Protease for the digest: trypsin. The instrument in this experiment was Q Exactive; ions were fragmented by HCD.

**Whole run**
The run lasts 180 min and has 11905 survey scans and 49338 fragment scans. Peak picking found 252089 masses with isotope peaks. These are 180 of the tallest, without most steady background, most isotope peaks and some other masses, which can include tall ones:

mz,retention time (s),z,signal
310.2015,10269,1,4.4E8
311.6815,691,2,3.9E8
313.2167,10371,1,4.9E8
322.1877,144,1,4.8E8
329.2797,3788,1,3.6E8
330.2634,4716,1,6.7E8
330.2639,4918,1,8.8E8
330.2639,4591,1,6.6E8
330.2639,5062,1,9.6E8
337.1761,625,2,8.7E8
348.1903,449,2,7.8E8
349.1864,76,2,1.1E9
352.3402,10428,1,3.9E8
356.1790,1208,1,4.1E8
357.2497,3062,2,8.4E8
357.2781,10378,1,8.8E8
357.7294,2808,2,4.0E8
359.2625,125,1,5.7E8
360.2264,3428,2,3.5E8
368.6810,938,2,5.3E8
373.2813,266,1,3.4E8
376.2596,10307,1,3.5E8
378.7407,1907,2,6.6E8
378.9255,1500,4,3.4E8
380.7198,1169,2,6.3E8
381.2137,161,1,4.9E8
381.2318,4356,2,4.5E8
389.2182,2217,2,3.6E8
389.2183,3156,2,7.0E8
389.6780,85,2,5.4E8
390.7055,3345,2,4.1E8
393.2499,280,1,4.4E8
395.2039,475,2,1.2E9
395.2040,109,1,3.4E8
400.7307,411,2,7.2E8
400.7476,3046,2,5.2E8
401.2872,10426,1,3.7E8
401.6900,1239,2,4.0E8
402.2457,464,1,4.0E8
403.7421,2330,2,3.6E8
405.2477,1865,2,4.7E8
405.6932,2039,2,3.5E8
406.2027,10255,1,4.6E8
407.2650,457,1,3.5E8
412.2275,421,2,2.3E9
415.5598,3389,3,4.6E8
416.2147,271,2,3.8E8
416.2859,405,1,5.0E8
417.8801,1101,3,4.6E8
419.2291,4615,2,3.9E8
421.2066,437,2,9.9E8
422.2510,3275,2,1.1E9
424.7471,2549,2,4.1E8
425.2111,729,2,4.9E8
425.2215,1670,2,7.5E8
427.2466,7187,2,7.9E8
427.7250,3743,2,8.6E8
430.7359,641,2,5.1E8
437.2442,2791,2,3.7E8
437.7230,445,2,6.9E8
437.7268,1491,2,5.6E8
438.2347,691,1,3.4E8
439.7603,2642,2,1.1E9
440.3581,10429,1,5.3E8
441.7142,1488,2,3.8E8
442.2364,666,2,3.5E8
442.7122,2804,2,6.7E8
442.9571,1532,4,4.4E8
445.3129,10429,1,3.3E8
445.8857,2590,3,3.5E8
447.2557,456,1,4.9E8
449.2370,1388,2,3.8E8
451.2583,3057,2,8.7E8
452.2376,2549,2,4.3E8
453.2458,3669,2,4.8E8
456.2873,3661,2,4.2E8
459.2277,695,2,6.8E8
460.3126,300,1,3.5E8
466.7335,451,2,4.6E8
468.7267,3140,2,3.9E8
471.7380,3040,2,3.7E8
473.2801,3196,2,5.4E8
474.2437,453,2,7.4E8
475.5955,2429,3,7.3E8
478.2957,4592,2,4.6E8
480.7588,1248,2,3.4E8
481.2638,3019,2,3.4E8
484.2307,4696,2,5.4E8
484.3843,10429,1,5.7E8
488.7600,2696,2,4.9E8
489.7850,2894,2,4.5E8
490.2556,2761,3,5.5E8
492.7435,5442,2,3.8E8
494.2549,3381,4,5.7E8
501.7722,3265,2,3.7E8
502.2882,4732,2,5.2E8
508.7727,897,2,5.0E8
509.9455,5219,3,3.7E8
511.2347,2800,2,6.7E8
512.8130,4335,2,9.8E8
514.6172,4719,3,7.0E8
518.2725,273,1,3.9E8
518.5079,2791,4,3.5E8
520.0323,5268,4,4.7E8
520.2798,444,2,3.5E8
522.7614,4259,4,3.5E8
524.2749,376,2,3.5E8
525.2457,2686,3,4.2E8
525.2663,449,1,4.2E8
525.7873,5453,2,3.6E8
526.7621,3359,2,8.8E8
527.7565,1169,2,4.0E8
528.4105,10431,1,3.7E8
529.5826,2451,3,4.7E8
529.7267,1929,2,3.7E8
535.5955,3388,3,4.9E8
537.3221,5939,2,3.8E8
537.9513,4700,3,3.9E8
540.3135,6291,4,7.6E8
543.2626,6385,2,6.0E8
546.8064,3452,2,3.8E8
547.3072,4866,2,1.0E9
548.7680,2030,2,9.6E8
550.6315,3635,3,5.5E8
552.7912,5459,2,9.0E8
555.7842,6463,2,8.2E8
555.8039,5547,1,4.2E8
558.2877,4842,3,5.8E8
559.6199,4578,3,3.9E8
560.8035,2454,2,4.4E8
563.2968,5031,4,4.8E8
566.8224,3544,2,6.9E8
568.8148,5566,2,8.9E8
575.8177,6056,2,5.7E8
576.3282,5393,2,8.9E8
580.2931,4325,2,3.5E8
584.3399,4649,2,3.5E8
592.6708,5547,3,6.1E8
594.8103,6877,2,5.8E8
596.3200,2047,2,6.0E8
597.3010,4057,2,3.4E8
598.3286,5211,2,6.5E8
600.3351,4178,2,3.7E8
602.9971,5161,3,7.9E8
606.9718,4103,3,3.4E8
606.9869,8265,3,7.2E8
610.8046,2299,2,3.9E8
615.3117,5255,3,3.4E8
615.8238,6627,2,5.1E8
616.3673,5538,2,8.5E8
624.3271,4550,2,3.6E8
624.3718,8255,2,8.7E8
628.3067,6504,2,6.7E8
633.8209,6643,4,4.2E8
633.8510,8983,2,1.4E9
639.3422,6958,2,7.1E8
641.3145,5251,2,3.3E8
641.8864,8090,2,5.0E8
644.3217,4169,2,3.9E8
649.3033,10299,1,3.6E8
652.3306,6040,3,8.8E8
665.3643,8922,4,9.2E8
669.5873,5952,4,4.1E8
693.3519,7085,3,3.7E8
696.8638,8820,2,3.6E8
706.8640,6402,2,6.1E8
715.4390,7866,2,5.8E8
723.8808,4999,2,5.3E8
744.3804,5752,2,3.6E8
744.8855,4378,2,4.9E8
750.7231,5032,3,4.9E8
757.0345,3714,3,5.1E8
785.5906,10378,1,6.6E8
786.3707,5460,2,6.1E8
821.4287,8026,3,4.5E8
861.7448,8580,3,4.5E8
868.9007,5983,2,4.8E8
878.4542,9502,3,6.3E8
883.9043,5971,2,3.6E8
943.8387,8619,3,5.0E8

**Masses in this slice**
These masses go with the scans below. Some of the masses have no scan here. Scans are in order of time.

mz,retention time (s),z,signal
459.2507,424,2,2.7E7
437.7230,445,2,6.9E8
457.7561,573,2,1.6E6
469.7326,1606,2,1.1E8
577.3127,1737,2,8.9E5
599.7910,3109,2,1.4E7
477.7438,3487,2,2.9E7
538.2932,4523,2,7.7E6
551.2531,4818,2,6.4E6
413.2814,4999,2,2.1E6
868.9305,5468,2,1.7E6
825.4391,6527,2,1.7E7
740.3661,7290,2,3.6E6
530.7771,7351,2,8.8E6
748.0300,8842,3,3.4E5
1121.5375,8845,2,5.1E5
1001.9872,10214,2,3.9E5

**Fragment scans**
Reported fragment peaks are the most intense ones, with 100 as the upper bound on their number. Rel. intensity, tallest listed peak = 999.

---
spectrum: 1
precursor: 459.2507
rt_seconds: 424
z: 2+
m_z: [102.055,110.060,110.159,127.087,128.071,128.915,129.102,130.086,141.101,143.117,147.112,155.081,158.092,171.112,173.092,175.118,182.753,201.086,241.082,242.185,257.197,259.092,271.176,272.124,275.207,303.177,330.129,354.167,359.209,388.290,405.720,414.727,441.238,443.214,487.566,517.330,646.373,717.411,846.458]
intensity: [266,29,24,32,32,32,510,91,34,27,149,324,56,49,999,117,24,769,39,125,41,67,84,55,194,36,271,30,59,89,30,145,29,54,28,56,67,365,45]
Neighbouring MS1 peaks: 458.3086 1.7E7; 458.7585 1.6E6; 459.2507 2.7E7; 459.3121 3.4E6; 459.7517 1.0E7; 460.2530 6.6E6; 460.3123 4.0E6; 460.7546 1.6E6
What each peak is:
y1: 147.112
y2: 275.207
y3: 388.290
y4: 517.330
y5: 646.373
y6: 717.411
y6(2+): 359.209
y7: 846.458
b2: 201.086
b3: 272.124
y1-H2O: 129.102
y1-NH3: 130.086
y2-H2O: 257.197
y7-H2O(2+): 414.727
a2: 173.092
int EE-H2O: 241.082
int LK: 242.185
int EE: 259.092
int EAE: 330.129
int AEEL: 443.214
imm E: 102.055
Candidates, best first: {"AEAEELKK": "99%"}

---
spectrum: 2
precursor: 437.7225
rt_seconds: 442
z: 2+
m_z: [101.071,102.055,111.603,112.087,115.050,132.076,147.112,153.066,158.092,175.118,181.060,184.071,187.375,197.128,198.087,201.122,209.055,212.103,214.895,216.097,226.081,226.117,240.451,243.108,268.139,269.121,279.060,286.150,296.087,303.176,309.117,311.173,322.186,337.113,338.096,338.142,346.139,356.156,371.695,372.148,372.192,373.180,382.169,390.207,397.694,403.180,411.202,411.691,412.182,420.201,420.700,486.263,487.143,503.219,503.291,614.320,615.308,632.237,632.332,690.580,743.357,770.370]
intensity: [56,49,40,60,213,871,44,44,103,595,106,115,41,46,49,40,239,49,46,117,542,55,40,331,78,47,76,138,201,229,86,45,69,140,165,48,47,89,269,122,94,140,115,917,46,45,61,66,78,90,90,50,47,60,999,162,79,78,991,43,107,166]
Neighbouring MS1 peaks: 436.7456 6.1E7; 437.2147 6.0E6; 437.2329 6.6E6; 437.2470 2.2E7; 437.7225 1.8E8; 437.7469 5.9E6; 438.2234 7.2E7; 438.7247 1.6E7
What each peak is:
y1: 175.118
y2: 303.176
y3: 390.207
y4: 503.291
y5: 632.332
b2: 243.108
b3: 372.148
y1-NH3: 158.092
y2-NH3: 286.150
y3-NH3: 373.180
y4-NH3: 486.263
y5-H2O: 614.320
y5-NH3: 615.308
y6-NH3: 743.357
y6-H2O(2+): 371.695
b2-NH3: 226.081
int SQ-H2O: 198.087
int LS: 201.122
int SQ: 216.097
imm Q: 101.071
imm E: 102.055
imm R-NH3: 112.087
Candidates, best first: {"NQELSQR": "99%"}

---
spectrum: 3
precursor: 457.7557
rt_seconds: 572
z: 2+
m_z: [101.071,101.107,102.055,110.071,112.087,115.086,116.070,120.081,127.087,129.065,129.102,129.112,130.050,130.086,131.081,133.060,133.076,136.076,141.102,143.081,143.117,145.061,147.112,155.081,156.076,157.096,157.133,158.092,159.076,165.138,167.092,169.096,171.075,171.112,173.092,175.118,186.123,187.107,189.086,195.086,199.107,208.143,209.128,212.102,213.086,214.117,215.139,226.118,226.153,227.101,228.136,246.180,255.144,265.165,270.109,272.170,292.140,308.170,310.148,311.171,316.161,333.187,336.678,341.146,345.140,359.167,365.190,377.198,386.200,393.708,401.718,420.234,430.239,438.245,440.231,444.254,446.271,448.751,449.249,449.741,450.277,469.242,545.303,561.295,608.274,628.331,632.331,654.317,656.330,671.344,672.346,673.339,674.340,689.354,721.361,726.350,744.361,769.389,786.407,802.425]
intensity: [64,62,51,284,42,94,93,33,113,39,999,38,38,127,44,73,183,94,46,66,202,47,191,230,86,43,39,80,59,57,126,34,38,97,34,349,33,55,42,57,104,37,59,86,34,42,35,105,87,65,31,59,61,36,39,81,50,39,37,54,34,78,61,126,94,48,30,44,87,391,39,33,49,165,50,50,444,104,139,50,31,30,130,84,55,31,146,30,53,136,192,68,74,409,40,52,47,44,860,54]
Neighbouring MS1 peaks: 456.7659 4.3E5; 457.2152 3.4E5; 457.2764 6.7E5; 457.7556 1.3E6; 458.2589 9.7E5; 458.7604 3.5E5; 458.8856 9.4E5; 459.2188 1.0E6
What each peak is:
y1: 175.118
y3: 333.187
y4: 446.271
y5: 561.295
y6: 632.331
y7: 689.354
y8: 786.407
y8(2+): 393.708
b2: 226.153
b5: 469.242
y1-NH3: 158.092
y3-NH3: 316.161
y7-H2O: 671.344
b2-H2O: 208.143
b2-NH3: 209.128
b3-H2O: 265.165
b4-NH3(2+): 169.096
b5-H2O(2+): 226.118
b7-H2O(2+): 311.171
a1: 101.107
precursor-H2O(2+): 448.751
int PGAD: 341.146
imm R-NH3: 112.087
imm R: 129.112
Candidates, best first: {"KPGADLGTR": "99%"}

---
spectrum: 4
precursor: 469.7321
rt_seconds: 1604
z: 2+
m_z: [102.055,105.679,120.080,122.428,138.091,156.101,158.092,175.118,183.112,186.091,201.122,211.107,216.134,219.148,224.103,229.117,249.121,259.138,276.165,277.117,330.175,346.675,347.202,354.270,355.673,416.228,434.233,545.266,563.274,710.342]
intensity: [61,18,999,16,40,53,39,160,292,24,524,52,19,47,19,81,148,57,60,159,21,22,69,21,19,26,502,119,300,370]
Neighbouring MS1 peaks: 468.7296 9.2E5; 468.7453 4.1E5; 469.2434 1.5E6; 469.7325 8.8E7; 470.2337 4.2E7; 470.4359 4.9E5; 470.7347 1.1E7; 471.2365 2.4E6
What each peak is:
y1: 175.118
y2: 276.165
y3: 347.202
y4: 434.233
y5: 563.274
y6: 710.342
y6(2+): 355.673
b2: 229.117
y1-NH3: 158.092
y2-NH3: 259.138
y3-NH3: 330.175
y5-H2O: 545.266
b2-H2O: 211.107
a1: 102.055
a2: 201.122
int FE-CO: 249.121
int FE: 277.117
imm F: 120.080
Candidates, best first: {"EVFESATR": "99%"}

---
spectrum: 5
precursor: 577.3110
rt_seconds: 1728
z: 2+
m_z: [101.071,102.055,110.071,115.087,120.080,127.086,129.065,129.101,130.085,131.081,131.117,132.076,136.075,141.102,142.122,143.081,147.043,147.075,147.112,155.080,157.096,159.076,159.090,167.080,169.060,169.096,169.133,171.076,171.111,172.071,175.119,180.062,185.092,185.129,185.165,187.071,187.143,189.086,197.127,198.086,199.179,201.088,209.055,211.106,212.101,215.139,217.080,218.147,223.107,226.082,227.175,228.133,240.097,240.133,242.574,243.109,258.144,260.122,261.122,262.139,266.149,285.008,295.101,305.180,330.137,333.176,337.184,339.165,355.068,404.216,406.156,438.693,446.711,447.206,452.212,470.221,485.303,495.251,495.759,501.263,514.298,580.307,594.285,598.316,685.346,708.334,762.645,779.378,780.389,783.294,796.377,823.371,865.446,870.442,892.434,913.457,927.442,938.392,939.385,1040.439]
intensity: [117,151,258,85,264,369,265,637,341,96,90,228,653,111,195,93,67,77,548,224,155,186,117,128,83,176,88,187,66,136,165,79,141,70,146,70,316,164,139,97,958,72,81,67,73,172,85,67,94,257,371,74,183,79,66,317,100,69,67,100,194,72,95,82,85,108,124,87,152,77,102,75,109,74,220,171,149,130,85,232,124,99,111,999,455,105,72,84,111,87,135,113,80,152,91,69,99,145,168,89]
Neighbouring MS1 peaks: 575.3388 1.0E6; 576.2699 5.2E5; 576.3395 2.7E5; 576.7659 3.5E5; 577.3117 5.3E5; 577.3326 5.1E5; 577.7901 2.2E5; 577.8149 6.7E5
What each peak is:
y1: 147.112
y2: 218.147
y4: 404.216
y5: 501.263
y6: 598.316
y7: 685.346
y9: 927.442
b2: 227.175
b8: 865.446
y1-H2O: 129.101
y1-NH3: 130.085
y6-H2O: 580.307
y8-NH3: 796.377
a2: 199.179
int NQS: 330.137
int PPDAA: 452.212
imm Q: 101.071
Candidates, best first: {"LLNQSPPDAAK": "99%"}

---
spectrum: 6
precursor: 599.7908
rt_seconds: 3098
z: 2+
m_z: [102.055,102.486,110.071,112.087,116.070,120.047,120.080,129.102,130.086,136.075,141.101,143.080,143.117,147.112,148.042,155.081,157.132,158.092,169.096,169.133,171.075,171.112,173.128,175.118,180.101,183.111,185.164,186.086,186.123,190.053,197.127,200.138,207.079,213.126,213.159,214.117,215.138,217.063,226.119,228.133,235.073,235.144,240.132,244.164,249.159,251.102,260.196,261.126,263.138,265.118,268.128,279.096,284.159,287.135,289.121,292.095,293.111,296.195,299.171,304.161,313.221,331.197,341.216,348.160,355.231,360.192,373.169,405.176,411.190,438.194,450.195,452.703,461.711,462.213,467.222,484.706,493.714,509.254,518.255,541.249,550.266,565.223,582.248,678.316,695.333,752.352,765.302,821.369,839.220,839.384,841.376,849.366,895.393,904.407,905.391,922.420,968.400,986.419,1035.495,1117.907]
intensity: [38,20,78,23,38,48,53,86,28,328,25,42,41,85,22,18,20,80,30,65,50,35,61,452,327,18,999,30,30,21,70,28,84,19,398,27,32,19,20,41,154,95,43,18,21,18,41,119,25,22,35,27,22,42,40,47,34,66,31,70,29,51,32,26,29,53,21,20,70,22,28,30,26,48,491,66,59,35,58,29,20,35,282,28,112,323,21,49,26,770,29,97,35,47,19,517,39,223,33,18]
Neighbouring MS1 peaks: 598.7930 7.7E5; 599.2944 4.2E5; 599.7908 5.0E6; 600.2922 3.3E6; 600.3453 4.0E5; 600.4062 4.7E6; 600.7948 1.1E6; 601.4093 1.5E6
What each peak is:
y1: 175.118
y2: 304.161
y3: 467.222
y4: 582.248
y5: 695.333
y6: 752.352
y7: 839.384
y8: 986.419
y8(2+): 493.714
b2: 213.159
b3: 360.192
y1-NH3: 158.092
y2-NH3: 287.135
y3-NH3: 450.195
y4-NH3: 565.223
y7-H2O: 821.369
y7-H2O(2+): 411.190
y8-CH4SO: 922.420
y8-H2O: 968.400
y8-CH4SO(2+): 461.711
y8-H2O(2+): 484.706
y9-H2O(2+): 541.249
b3-CH4SO: 296.195
a2: 185.164
int GL-CO: 143.117
int GL: 171.112
int M[Oxidation]S-CO: 207.079
int M[Oxidation]S-H2O: 217.063
int M[Oxidation]S: 235.073
int DY-CO: 251.102
int LM[Oxidation]: 261.126
int YE-CO: 265.118
int DY: 279.096
int M[Oxidation]SG: 292.095
int YE: 293.111
int SGLD: 373.169
int LM[Oxidation]SG: 405.176
imm E: 102.055
imm R-NH3: 112.087
imm Y: 136.075
Candidates, best first: {"VLM[Oxidation]SGLDYER": "99%"}

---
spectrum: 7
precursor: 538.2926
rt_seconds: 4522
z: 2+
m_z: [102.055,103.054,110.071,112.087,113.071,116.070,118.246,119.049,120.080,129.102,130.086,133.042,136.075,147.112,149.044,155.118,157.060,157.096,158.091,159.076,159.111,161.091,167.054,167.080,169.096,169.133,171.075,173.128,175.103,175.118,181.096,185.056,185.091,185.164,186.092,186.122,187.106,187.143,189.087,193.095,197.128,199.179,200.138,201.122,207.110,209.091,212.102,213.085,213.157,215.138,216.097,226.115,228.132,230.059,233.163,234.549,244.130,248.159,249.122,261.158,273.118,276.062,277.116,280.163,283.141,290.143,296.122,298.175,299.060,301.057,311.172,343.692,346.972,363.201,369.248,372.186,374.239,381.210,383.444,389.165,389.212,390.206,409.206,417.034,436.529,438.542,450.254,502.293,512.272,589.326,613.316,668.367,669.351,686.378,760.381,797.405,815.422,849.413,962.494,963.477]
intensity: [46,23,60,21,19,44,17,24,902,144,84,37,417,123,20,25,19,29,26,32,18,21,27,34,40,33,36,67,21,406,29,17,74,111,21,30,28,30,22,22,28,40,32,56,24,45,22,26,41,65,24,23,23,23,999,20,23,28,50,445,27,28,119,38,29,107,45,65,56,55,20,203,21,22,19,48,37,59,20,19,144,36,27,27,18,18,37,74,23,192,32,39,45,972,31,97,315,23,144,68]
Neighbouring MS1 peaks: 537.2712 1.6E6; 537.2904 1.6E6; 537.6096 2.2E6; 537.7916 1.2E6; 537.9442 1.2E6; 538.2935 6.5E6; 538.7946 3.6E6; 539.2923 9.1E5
What each peak is:
y1: 175.118
y2: 290.143
y3: 389.212
y4: 502.293
y5: 589.326
y6: 686.378
y6(2+): 343.692
y7: 815.422
y8: 962.494
b2: 261.158
y1-NH3: 158.091
y2-NH3: 273.118
y6-H2O: 668.367
y7-H2O: 797.405
b3-H2O: 372.186
b6-H2O: 669.351
a2: 233.163
int PS-CO: 157.096
int PS-H2O: 167.080
int SL-CO: 173.128
int PS: 185.091
int LV-CO: 185.164
int SL: 201.122
int LV: 213.157
int FE-CO: 249.122
int FE: 277.116
int PSL-H2O: 280.163
int PSL: 298.175
int PSLVD: 512.272
imm E: 102.055
imm R-NH3: 112.087
imm F: 120.080
int PS iso1: 186.092
Candidates, best first: {"IFEPSLVDR": "99%"}

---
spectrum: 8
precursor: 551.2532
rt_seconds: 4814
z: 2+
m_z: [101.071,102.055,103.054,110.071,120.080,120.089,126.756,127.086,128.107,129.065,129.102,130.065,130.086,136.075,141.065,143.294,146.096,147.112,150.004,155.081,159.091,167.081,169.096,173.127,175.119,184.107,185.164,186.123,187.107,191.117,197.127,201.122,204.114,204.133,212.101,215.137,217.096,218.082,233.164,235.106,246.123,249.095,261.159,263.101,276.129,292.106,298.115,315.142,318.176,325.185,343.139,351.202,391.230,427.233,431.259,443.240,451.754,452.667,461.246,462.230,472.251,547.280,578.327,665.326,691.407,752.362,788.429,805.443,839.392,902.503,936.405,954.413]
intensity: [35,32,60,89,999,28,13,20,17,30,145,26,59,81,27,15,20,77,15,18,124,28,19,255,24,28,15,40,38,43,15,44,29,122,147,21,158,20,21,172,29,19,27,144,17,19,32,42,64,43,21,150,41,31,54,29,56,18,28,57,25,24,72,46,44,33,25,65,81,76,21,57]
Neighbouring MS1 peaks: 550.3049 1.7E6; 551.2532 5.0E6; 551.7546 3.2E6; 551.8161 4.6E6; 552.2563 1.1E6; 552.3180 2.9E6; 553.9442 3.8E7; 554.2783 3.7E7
What each peak is:
y1: 147.112
y2: 204.133
y3: 351.202
y5: 665.326
y6: 752.362
y7: 839.392
y8: 954.413
b2: 263.101
y1-H2O: 129.102
y1-NH3: 130.086
y2-H2O: 186.123
y2-NH3: 187.107
y4-H2O: 461.246
y4-NH3: 462.230
y8-H2O: 936.405
a2: 235.106
int WQ: 315.142
imm Q: 101.071
imm F: 120.080
imm W: 159.091
Candidates, best first: {"FDSSWQFGK": "95%"}

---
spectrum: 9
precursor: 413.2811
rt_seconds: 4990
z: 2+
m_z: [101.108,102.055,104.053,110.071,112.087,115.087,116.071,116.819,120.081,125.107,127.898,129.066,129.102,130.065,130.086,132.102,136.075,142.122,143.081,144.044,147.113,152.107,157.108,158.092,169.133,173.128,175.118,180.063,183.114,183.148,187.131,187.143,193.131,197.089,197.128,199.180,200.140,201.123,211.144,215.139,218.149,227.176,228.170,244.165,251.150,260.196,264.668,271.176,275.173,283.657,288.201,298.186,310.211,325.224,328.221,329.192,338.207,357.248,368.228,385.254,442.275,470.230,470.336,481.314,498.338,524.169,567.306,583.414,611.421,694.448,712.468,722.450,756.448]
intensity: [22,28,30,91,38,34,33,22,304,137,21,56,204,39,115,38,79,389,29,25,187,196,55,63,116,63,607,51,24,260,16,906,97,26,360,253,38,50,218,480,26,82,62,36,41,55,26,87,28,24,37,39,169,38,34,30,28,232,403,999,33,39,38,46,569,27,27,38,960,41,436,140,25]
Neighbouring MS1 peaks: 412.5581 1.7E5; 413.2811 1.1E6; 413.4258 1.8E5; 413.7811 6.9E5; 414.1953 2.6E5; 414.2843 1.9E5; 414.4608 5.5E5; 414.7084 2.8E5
What each peak is:
y1: 175.118
y2: 288.201
y3: 385.254
y4: 498.338
y5: 611.421
y6: 712.468
b2: 215.139
b3: 328.221
y1-H2O: 157.108
y1-NH3: 158.092
y2-NH3: 271.176
y3-NH3: 368.228
y4-NH3: 481.314
b2-H2O: 197.128
b3-H2O: 310.211
a2: 187.143
int IP-CO: 183.148
int II-CO: 199.180
int IP: 211.144
int II: 227.176
imm R-NH3: 112.087
Candidates, best first: {"LTIIPLR": "99%"}

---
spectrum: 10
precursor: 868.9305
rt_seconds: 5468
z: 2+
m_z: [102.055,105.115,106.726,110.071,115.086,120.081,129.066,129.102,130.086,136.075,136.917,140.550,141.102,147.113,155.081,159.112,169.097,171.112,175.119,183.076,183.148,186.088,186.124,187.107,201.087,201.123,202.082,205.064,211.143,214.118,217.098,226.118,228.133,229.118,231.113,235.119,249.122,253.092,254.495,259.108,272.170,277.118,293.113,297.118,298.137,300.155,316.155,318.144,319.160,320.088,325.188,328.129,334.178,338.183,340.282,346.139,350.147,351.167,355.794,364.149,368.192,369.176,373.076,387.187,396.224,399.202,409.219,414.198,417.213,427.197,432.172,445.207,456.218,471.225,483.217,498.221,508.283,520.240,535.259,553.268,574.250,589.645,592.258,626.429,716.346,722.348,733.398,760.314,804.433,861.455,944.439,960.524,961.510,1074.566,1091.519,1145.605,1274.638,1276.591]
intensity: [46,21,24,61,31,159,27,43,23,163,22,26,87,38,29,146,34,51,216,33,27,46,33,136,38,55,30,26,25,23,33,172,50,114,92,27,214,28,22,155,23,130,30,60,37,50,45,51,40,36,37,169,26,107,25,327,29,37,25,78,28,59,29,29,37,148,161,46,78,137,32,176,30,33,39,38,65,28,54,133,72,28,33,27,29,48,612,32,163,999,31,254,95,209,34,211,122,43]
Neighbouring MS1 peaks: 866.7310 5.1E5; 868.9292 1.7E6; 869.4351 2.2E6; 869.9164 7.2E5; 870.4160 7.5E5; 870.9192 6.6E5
What each peak is:
y1: 175.119
y2: 338.183
y3: 409.219
y4: 508.283
y6: 733.398
y7: 804.433
y8: 861.455
y9: 960.524
y10: 1074.566
y11: 1145.605
y12: 1274.638
b2: 277.118
b3: 364.149
b5: 592.258
b2-H2O: 259.108
b3-H2O: 346.139
b4-H2O: 445.207
b5-H2O: 574.250
b7-NH3: 760.314
a1: 102.055
a2: 249.122
int GA: 129.066
int AP-CO: 141.102
int SV-CO: 159.112
int AP: 169.097
int VA: 171.112
int EA-H2O: 183.076
int AN: 186.088
int NV-CO: 186.124
int SV: 187.107
int EA: 201.087
int VE-CO: 201.123
int NV: 214.118
int PQ: 226.118
int QV: 228.133
int VE: 229.118
int VEA: 300.155
int PQV: 325.188
int SVEA: 387.187
int APQV: 396.224
int VEAN: 414.198
imm F: 120.081
imm Y: 136.075
Candidates, best first: {"EFSVEANVGAPQVAYR": "99%"}

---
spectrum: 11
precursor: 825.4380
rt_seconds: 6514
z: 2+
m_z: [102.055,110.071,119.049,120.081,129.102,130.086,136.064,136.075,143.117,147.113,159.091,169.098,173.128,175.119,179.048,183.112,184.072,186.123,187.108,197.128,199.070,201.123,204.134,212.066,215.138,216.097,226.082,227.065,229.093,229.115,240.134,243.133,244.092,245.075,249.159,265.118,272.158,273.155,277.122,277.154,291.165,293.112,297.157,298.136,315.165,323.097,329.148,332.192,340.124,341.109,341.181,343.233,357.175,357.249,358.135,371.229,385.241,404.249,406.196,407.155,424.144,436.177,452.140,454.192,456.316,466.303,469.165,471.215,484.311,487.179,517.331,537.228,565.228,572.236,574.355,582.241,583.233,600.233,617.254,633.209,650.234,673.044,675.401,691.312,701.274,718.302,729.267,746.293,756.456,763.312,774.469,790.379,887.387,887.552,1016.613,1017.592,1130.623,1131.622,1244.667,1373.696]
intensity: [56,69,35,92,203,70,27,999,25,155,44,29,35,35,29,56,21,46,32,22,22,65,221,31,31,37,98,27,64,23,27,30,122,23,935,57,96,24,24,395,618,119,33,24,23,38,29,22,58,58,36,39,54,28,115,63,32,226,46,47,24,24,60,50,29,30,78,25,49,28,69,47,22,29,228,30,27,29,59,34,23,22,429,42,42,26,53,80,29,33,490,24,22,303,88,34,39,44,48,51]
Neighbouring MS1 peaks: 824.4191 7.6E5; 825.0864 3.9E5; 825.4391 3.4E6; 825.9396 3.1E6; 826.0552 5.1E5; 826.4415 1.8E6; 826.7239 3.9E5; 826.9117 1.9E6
What each peak is:
y1: 147.113
y2: 204.134
y3: 291.165
y4: 404.249
y5: 517.331
y6: 574.355
y7: 675.401
y8: 774.469
y9: 887.552
b2: 277.154
b3: 406.196
y1-H2O: 129.102
y1-NH3: 130.086
y2-H2O: 186.123
y2-NH3: 187.108
y3-H2O: 273.155
y8-H2O: 756.456
b5-NH3: 617.254
b6-NH3: 746.293
a2: 249.159
int VT-CO: 173.128
int VT-H2O: 183.112
int VT: 201.123
int EI-CO: 215.138
int EN-CO: 216.097
int EN-H2O: 226.082
int NN: 229.093
int EI: 243.133
int EN: 244.092
int YE-CO: 265.118
int TGL: 272.158
int YE: 293.112
int ENN-H2O: 340.124
int NEI: 357.175
int ENN: 358.135
int IVTG: 371.229
int TGLI: 385.241
int YEN: 407.155
int NNEI: 471.215
int ENNE: 487.179
imm E: 102.055
imm Y: 136.075
Candidates, best first: {"LYENNEIVTGLISGK": "50%", "IYENNEIVTGLISGK": "50%"}

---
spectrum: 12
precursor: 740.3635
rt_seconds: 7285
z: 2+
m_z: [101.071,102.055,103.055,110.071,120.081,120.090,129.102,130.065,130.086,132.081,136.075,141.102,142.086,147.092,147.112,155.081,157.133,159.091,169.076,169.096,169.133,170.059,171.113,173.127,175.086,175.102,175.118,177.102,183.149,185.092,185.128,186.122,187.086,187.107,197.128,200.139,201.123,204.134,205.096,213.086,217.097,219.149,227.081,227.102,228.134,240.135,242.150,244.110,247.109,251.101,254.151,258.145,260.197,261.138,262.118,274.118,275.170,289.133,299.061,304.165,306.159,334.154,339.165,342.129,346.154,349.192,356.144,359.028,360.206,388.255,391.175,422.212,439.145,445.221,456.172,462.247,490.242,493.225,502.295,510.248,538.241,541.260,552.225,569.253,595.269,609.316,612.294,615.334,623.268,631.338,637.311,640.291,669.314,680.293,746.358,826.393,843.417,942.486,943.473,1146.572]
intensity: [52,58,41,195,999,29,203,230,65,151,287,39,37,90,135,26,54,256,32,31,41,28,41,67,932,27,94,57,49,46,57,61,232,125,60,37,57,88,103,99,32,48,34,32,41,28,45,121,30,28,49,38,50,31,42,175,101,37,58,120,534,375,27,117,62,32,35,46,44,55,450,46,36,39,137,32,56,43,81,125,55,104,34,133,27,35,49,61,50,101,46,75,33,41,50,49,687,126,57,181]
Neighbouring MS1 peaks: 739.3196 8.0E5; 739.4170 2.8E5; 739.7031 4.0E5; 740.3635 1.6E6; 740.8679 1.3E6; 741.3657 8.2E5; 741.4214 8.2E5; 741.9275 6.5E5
What each peak is:
y1: 147.112
y2: 204.134
y3: 275.170
y4: 388.255
y5: 502.295
y6: 631.338
y7: 746.358
y8: 843.417
y8(2+): 422.212
y9: 942.486
y11: 1146.572
b2: 334.154
b3: 391.175
b4: 538.241
b5: 637.311
y1-H2O: 129.102
y1-NH3: 130.086
y2-H2O: 186.122
y2-NH3: 187.107
y3-NH3: 258.145
y8-NH3: 826.393
a2: 306.159
a4: 510.248
a5: 609.316
int LA-CO: 157.133
int VP-CO: 169.133
int GF-CO: 177.102
int PD-CO: 185.092
int LA: 185.128
int VP: 197.128
int NL-CO: 200.139
int GF: 205.096
int PD: 213.086
int NL: 228.134
int LAG: 242.150
int GFV: 304.165
int PDE: 342.129
int PDEN: 456.172
int WGFV: 490.242
int PDENL: 569.253
int PDENLA: 640.291
imm E: 102.055
imm F: 120.081
imm W: 159.091
Candidates, best first: {"FWGFVPDENLAGK": "99%"}

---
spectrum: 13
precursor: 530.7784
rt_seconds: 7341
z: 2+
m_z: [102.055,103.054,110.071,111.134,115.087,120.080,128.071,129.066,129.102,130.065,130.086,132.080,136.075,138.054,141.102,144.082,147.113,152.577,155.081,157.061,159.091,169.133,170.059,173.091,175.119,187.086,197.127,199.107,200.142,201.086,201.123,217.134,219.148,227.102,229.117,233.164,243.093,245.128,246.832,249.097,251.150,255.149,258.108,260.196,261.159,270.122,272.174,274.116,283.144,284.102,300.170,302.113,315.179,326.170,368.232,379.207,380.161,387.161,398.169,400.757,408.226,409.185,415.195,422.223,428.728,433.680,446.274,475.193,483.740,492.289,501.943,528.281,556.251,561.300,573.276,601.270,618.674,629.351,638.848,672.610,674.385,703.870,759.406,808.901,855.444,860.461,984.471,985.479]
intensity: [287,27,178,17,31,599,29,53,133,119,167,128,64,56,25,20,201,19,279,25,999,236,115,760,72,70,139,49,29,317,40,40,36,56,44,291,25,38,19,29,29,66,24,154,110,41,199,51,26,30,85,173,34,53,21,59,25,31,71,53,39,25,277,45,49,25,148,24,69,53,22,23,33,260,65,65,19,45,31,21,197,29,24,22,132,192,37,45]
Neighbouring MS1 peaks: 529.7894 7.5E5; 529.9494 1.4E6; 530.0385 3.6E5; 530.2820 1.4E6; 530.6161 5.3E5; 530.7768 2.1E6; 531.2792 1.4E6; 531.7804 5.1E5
What each peak is:
y1: 147.113
y2: 260.196
y3: 446.274
y4: 561.300
y5: 674.385
y6: 860.461
b2: 201.086
b3: 387.161
y1-H2O: 129.102
y1-NH3: 130.086
y6-NH3(2+): 422.223
a2: 173.091
int WID: 415.195
int IDWI: 528.281
imm E: 102.055
imm W: 159.091
Candidates, best first: {"AEWIDWIK": "95%"}

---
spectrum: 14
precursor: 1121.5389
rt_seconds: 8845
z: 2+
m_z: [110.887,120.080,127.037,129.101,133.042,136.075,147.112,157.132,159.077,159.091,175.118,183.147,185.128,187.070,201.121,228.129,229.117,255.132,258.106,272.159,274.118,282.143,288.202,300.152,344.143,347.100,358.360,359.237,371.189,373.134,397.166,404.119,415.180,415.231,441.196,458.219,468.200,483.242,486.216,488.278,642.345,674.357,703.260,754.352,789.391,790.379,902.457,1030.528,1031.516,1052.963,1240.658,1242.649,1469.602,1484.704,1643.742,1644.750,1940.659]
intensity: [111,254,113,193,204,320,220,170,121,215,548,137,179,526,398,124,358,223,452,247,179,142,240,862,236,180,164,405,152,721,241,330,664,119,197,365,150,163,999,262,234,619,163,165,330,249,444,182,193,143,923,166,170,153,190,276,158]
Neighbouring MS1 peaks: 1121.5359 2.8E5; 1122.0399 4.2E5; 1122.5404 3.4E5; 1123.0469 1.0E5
What each peak is:
y1: 175.118
y2: 288.202
y3: 359.237
y4: 488.278
y5: 674.357
y6: 789.391
y7: 902.457
y8: 1030.528
y10: 1240.658
b2: 187.070
b3: 300.152
b4: 415.180
b5: 486.216
b3-H2O: 282.143
b4-H2O: 397.166
b5-H2O: 468.200
a2: 159.077
a3: 272.159
a5: 458.219
int AI-CO: 157.132
int AI: 185.128
int DI-CO: 201.121
int DI: 229.117
int IC[Carbamidomethyl]: 274.118
int DID: 344.143
int C[Carbamidomethyl]NE: 404.119
imm C(cam): 133.042
imm W: 159.091
Candidates, best first: {"ADIDAIC[Carbamidomethyl]NEPLQLDWEALR": "99%"}

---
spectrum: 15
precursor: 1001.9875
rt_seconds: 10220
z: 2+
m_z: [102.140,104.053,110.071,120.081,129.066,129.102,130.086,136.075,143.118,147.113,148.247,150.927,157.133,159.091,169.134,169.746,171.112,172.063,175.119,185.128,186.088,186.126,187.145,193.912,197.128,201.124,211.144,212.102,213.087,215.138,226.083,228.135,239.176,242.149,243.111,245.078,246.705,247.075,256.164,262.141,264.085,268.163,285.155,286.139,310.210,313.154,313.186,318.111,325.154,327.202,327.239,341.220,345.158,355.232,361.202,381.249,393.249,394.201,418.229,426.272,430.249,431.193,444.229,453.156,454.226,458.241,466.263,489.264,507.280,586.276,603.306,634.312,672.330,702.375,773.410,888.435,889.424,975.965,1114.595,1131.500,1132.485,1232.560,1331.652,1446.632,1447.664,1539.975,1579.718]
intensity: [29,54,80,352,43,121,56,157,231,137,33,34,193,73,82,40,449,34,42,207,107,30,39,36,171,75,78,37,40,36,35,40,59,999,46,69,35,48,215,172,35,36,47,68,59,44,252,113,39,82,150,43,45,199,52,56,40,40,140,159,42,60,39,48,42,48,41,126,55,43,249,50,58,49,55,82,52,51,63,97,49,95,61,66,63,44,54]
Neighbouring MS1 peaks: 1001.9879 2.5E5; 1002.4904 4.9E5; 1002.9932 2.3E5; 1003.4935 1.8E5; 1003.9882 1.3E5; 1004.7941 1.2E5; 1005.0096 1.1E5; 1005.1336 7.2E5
What each peak is:
y1: 147.113
y2: 262.141
y3: 361.202
y4: 418.229
y5: 489.264
y6: 603.306
y7: 702.375
y8: 773.410
y9: 888.435
y12: 1232.560
y13: 1331.652
b2: 171.112
b3: 242.149
b4: 355.232
b5: 426.272
b7: 672.330
y1-H2O: 129.102
y1-NH3: 130.086
y6-NH3: 586.276
a2: 143.118
a4: 327.239
int AG: 129.066
int AI-CO: 157.133
int AI: 185.128
int NA: 186.088
int VT: 201.124
int AGV: 228.135
int MD: 247.075
int AIA: 256.164
int AVN: 285.155
int DAV: 286.139
int AMD: 318.111
int IAMD: 431.193
imm M: 104.053
Candidates, best first: {"AVAIAMDVTNEDAVNAGVDK": "99%"}

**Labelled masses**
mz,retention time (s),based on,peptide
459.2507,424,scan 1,AEAEELKK
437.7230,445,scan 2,NQELSQR
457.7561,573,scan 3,KPGADLGTR
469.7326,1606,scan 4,EVFESATR
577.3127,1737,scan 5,LLNQSPPDAAK
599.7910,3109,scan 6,VLM[Oxidation]SGLDYER
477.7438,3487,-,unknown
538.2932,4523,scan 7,IFEPSLVDR
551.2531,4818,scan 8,FDSSWQFGK
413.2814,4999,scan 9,LTIIPLR
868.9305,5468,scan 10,EFSVEANVGAPQVAYR
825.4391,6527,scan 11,LYENNEIVTGLISGK (I or L uncertain)
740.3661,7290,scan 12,FWGFVPDENLAGK
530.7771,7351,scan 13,AEWIDWIK
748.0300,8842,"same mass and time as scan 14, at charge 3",ADIDAIC[Carbamidomethyl]NEPLQLDWEALR
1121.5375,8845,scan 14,ADIDAIC[Carbamidomethyl]NEPLQLDWEALR
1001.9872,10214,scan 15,AVAIAMDVTNEDAVNAGVDK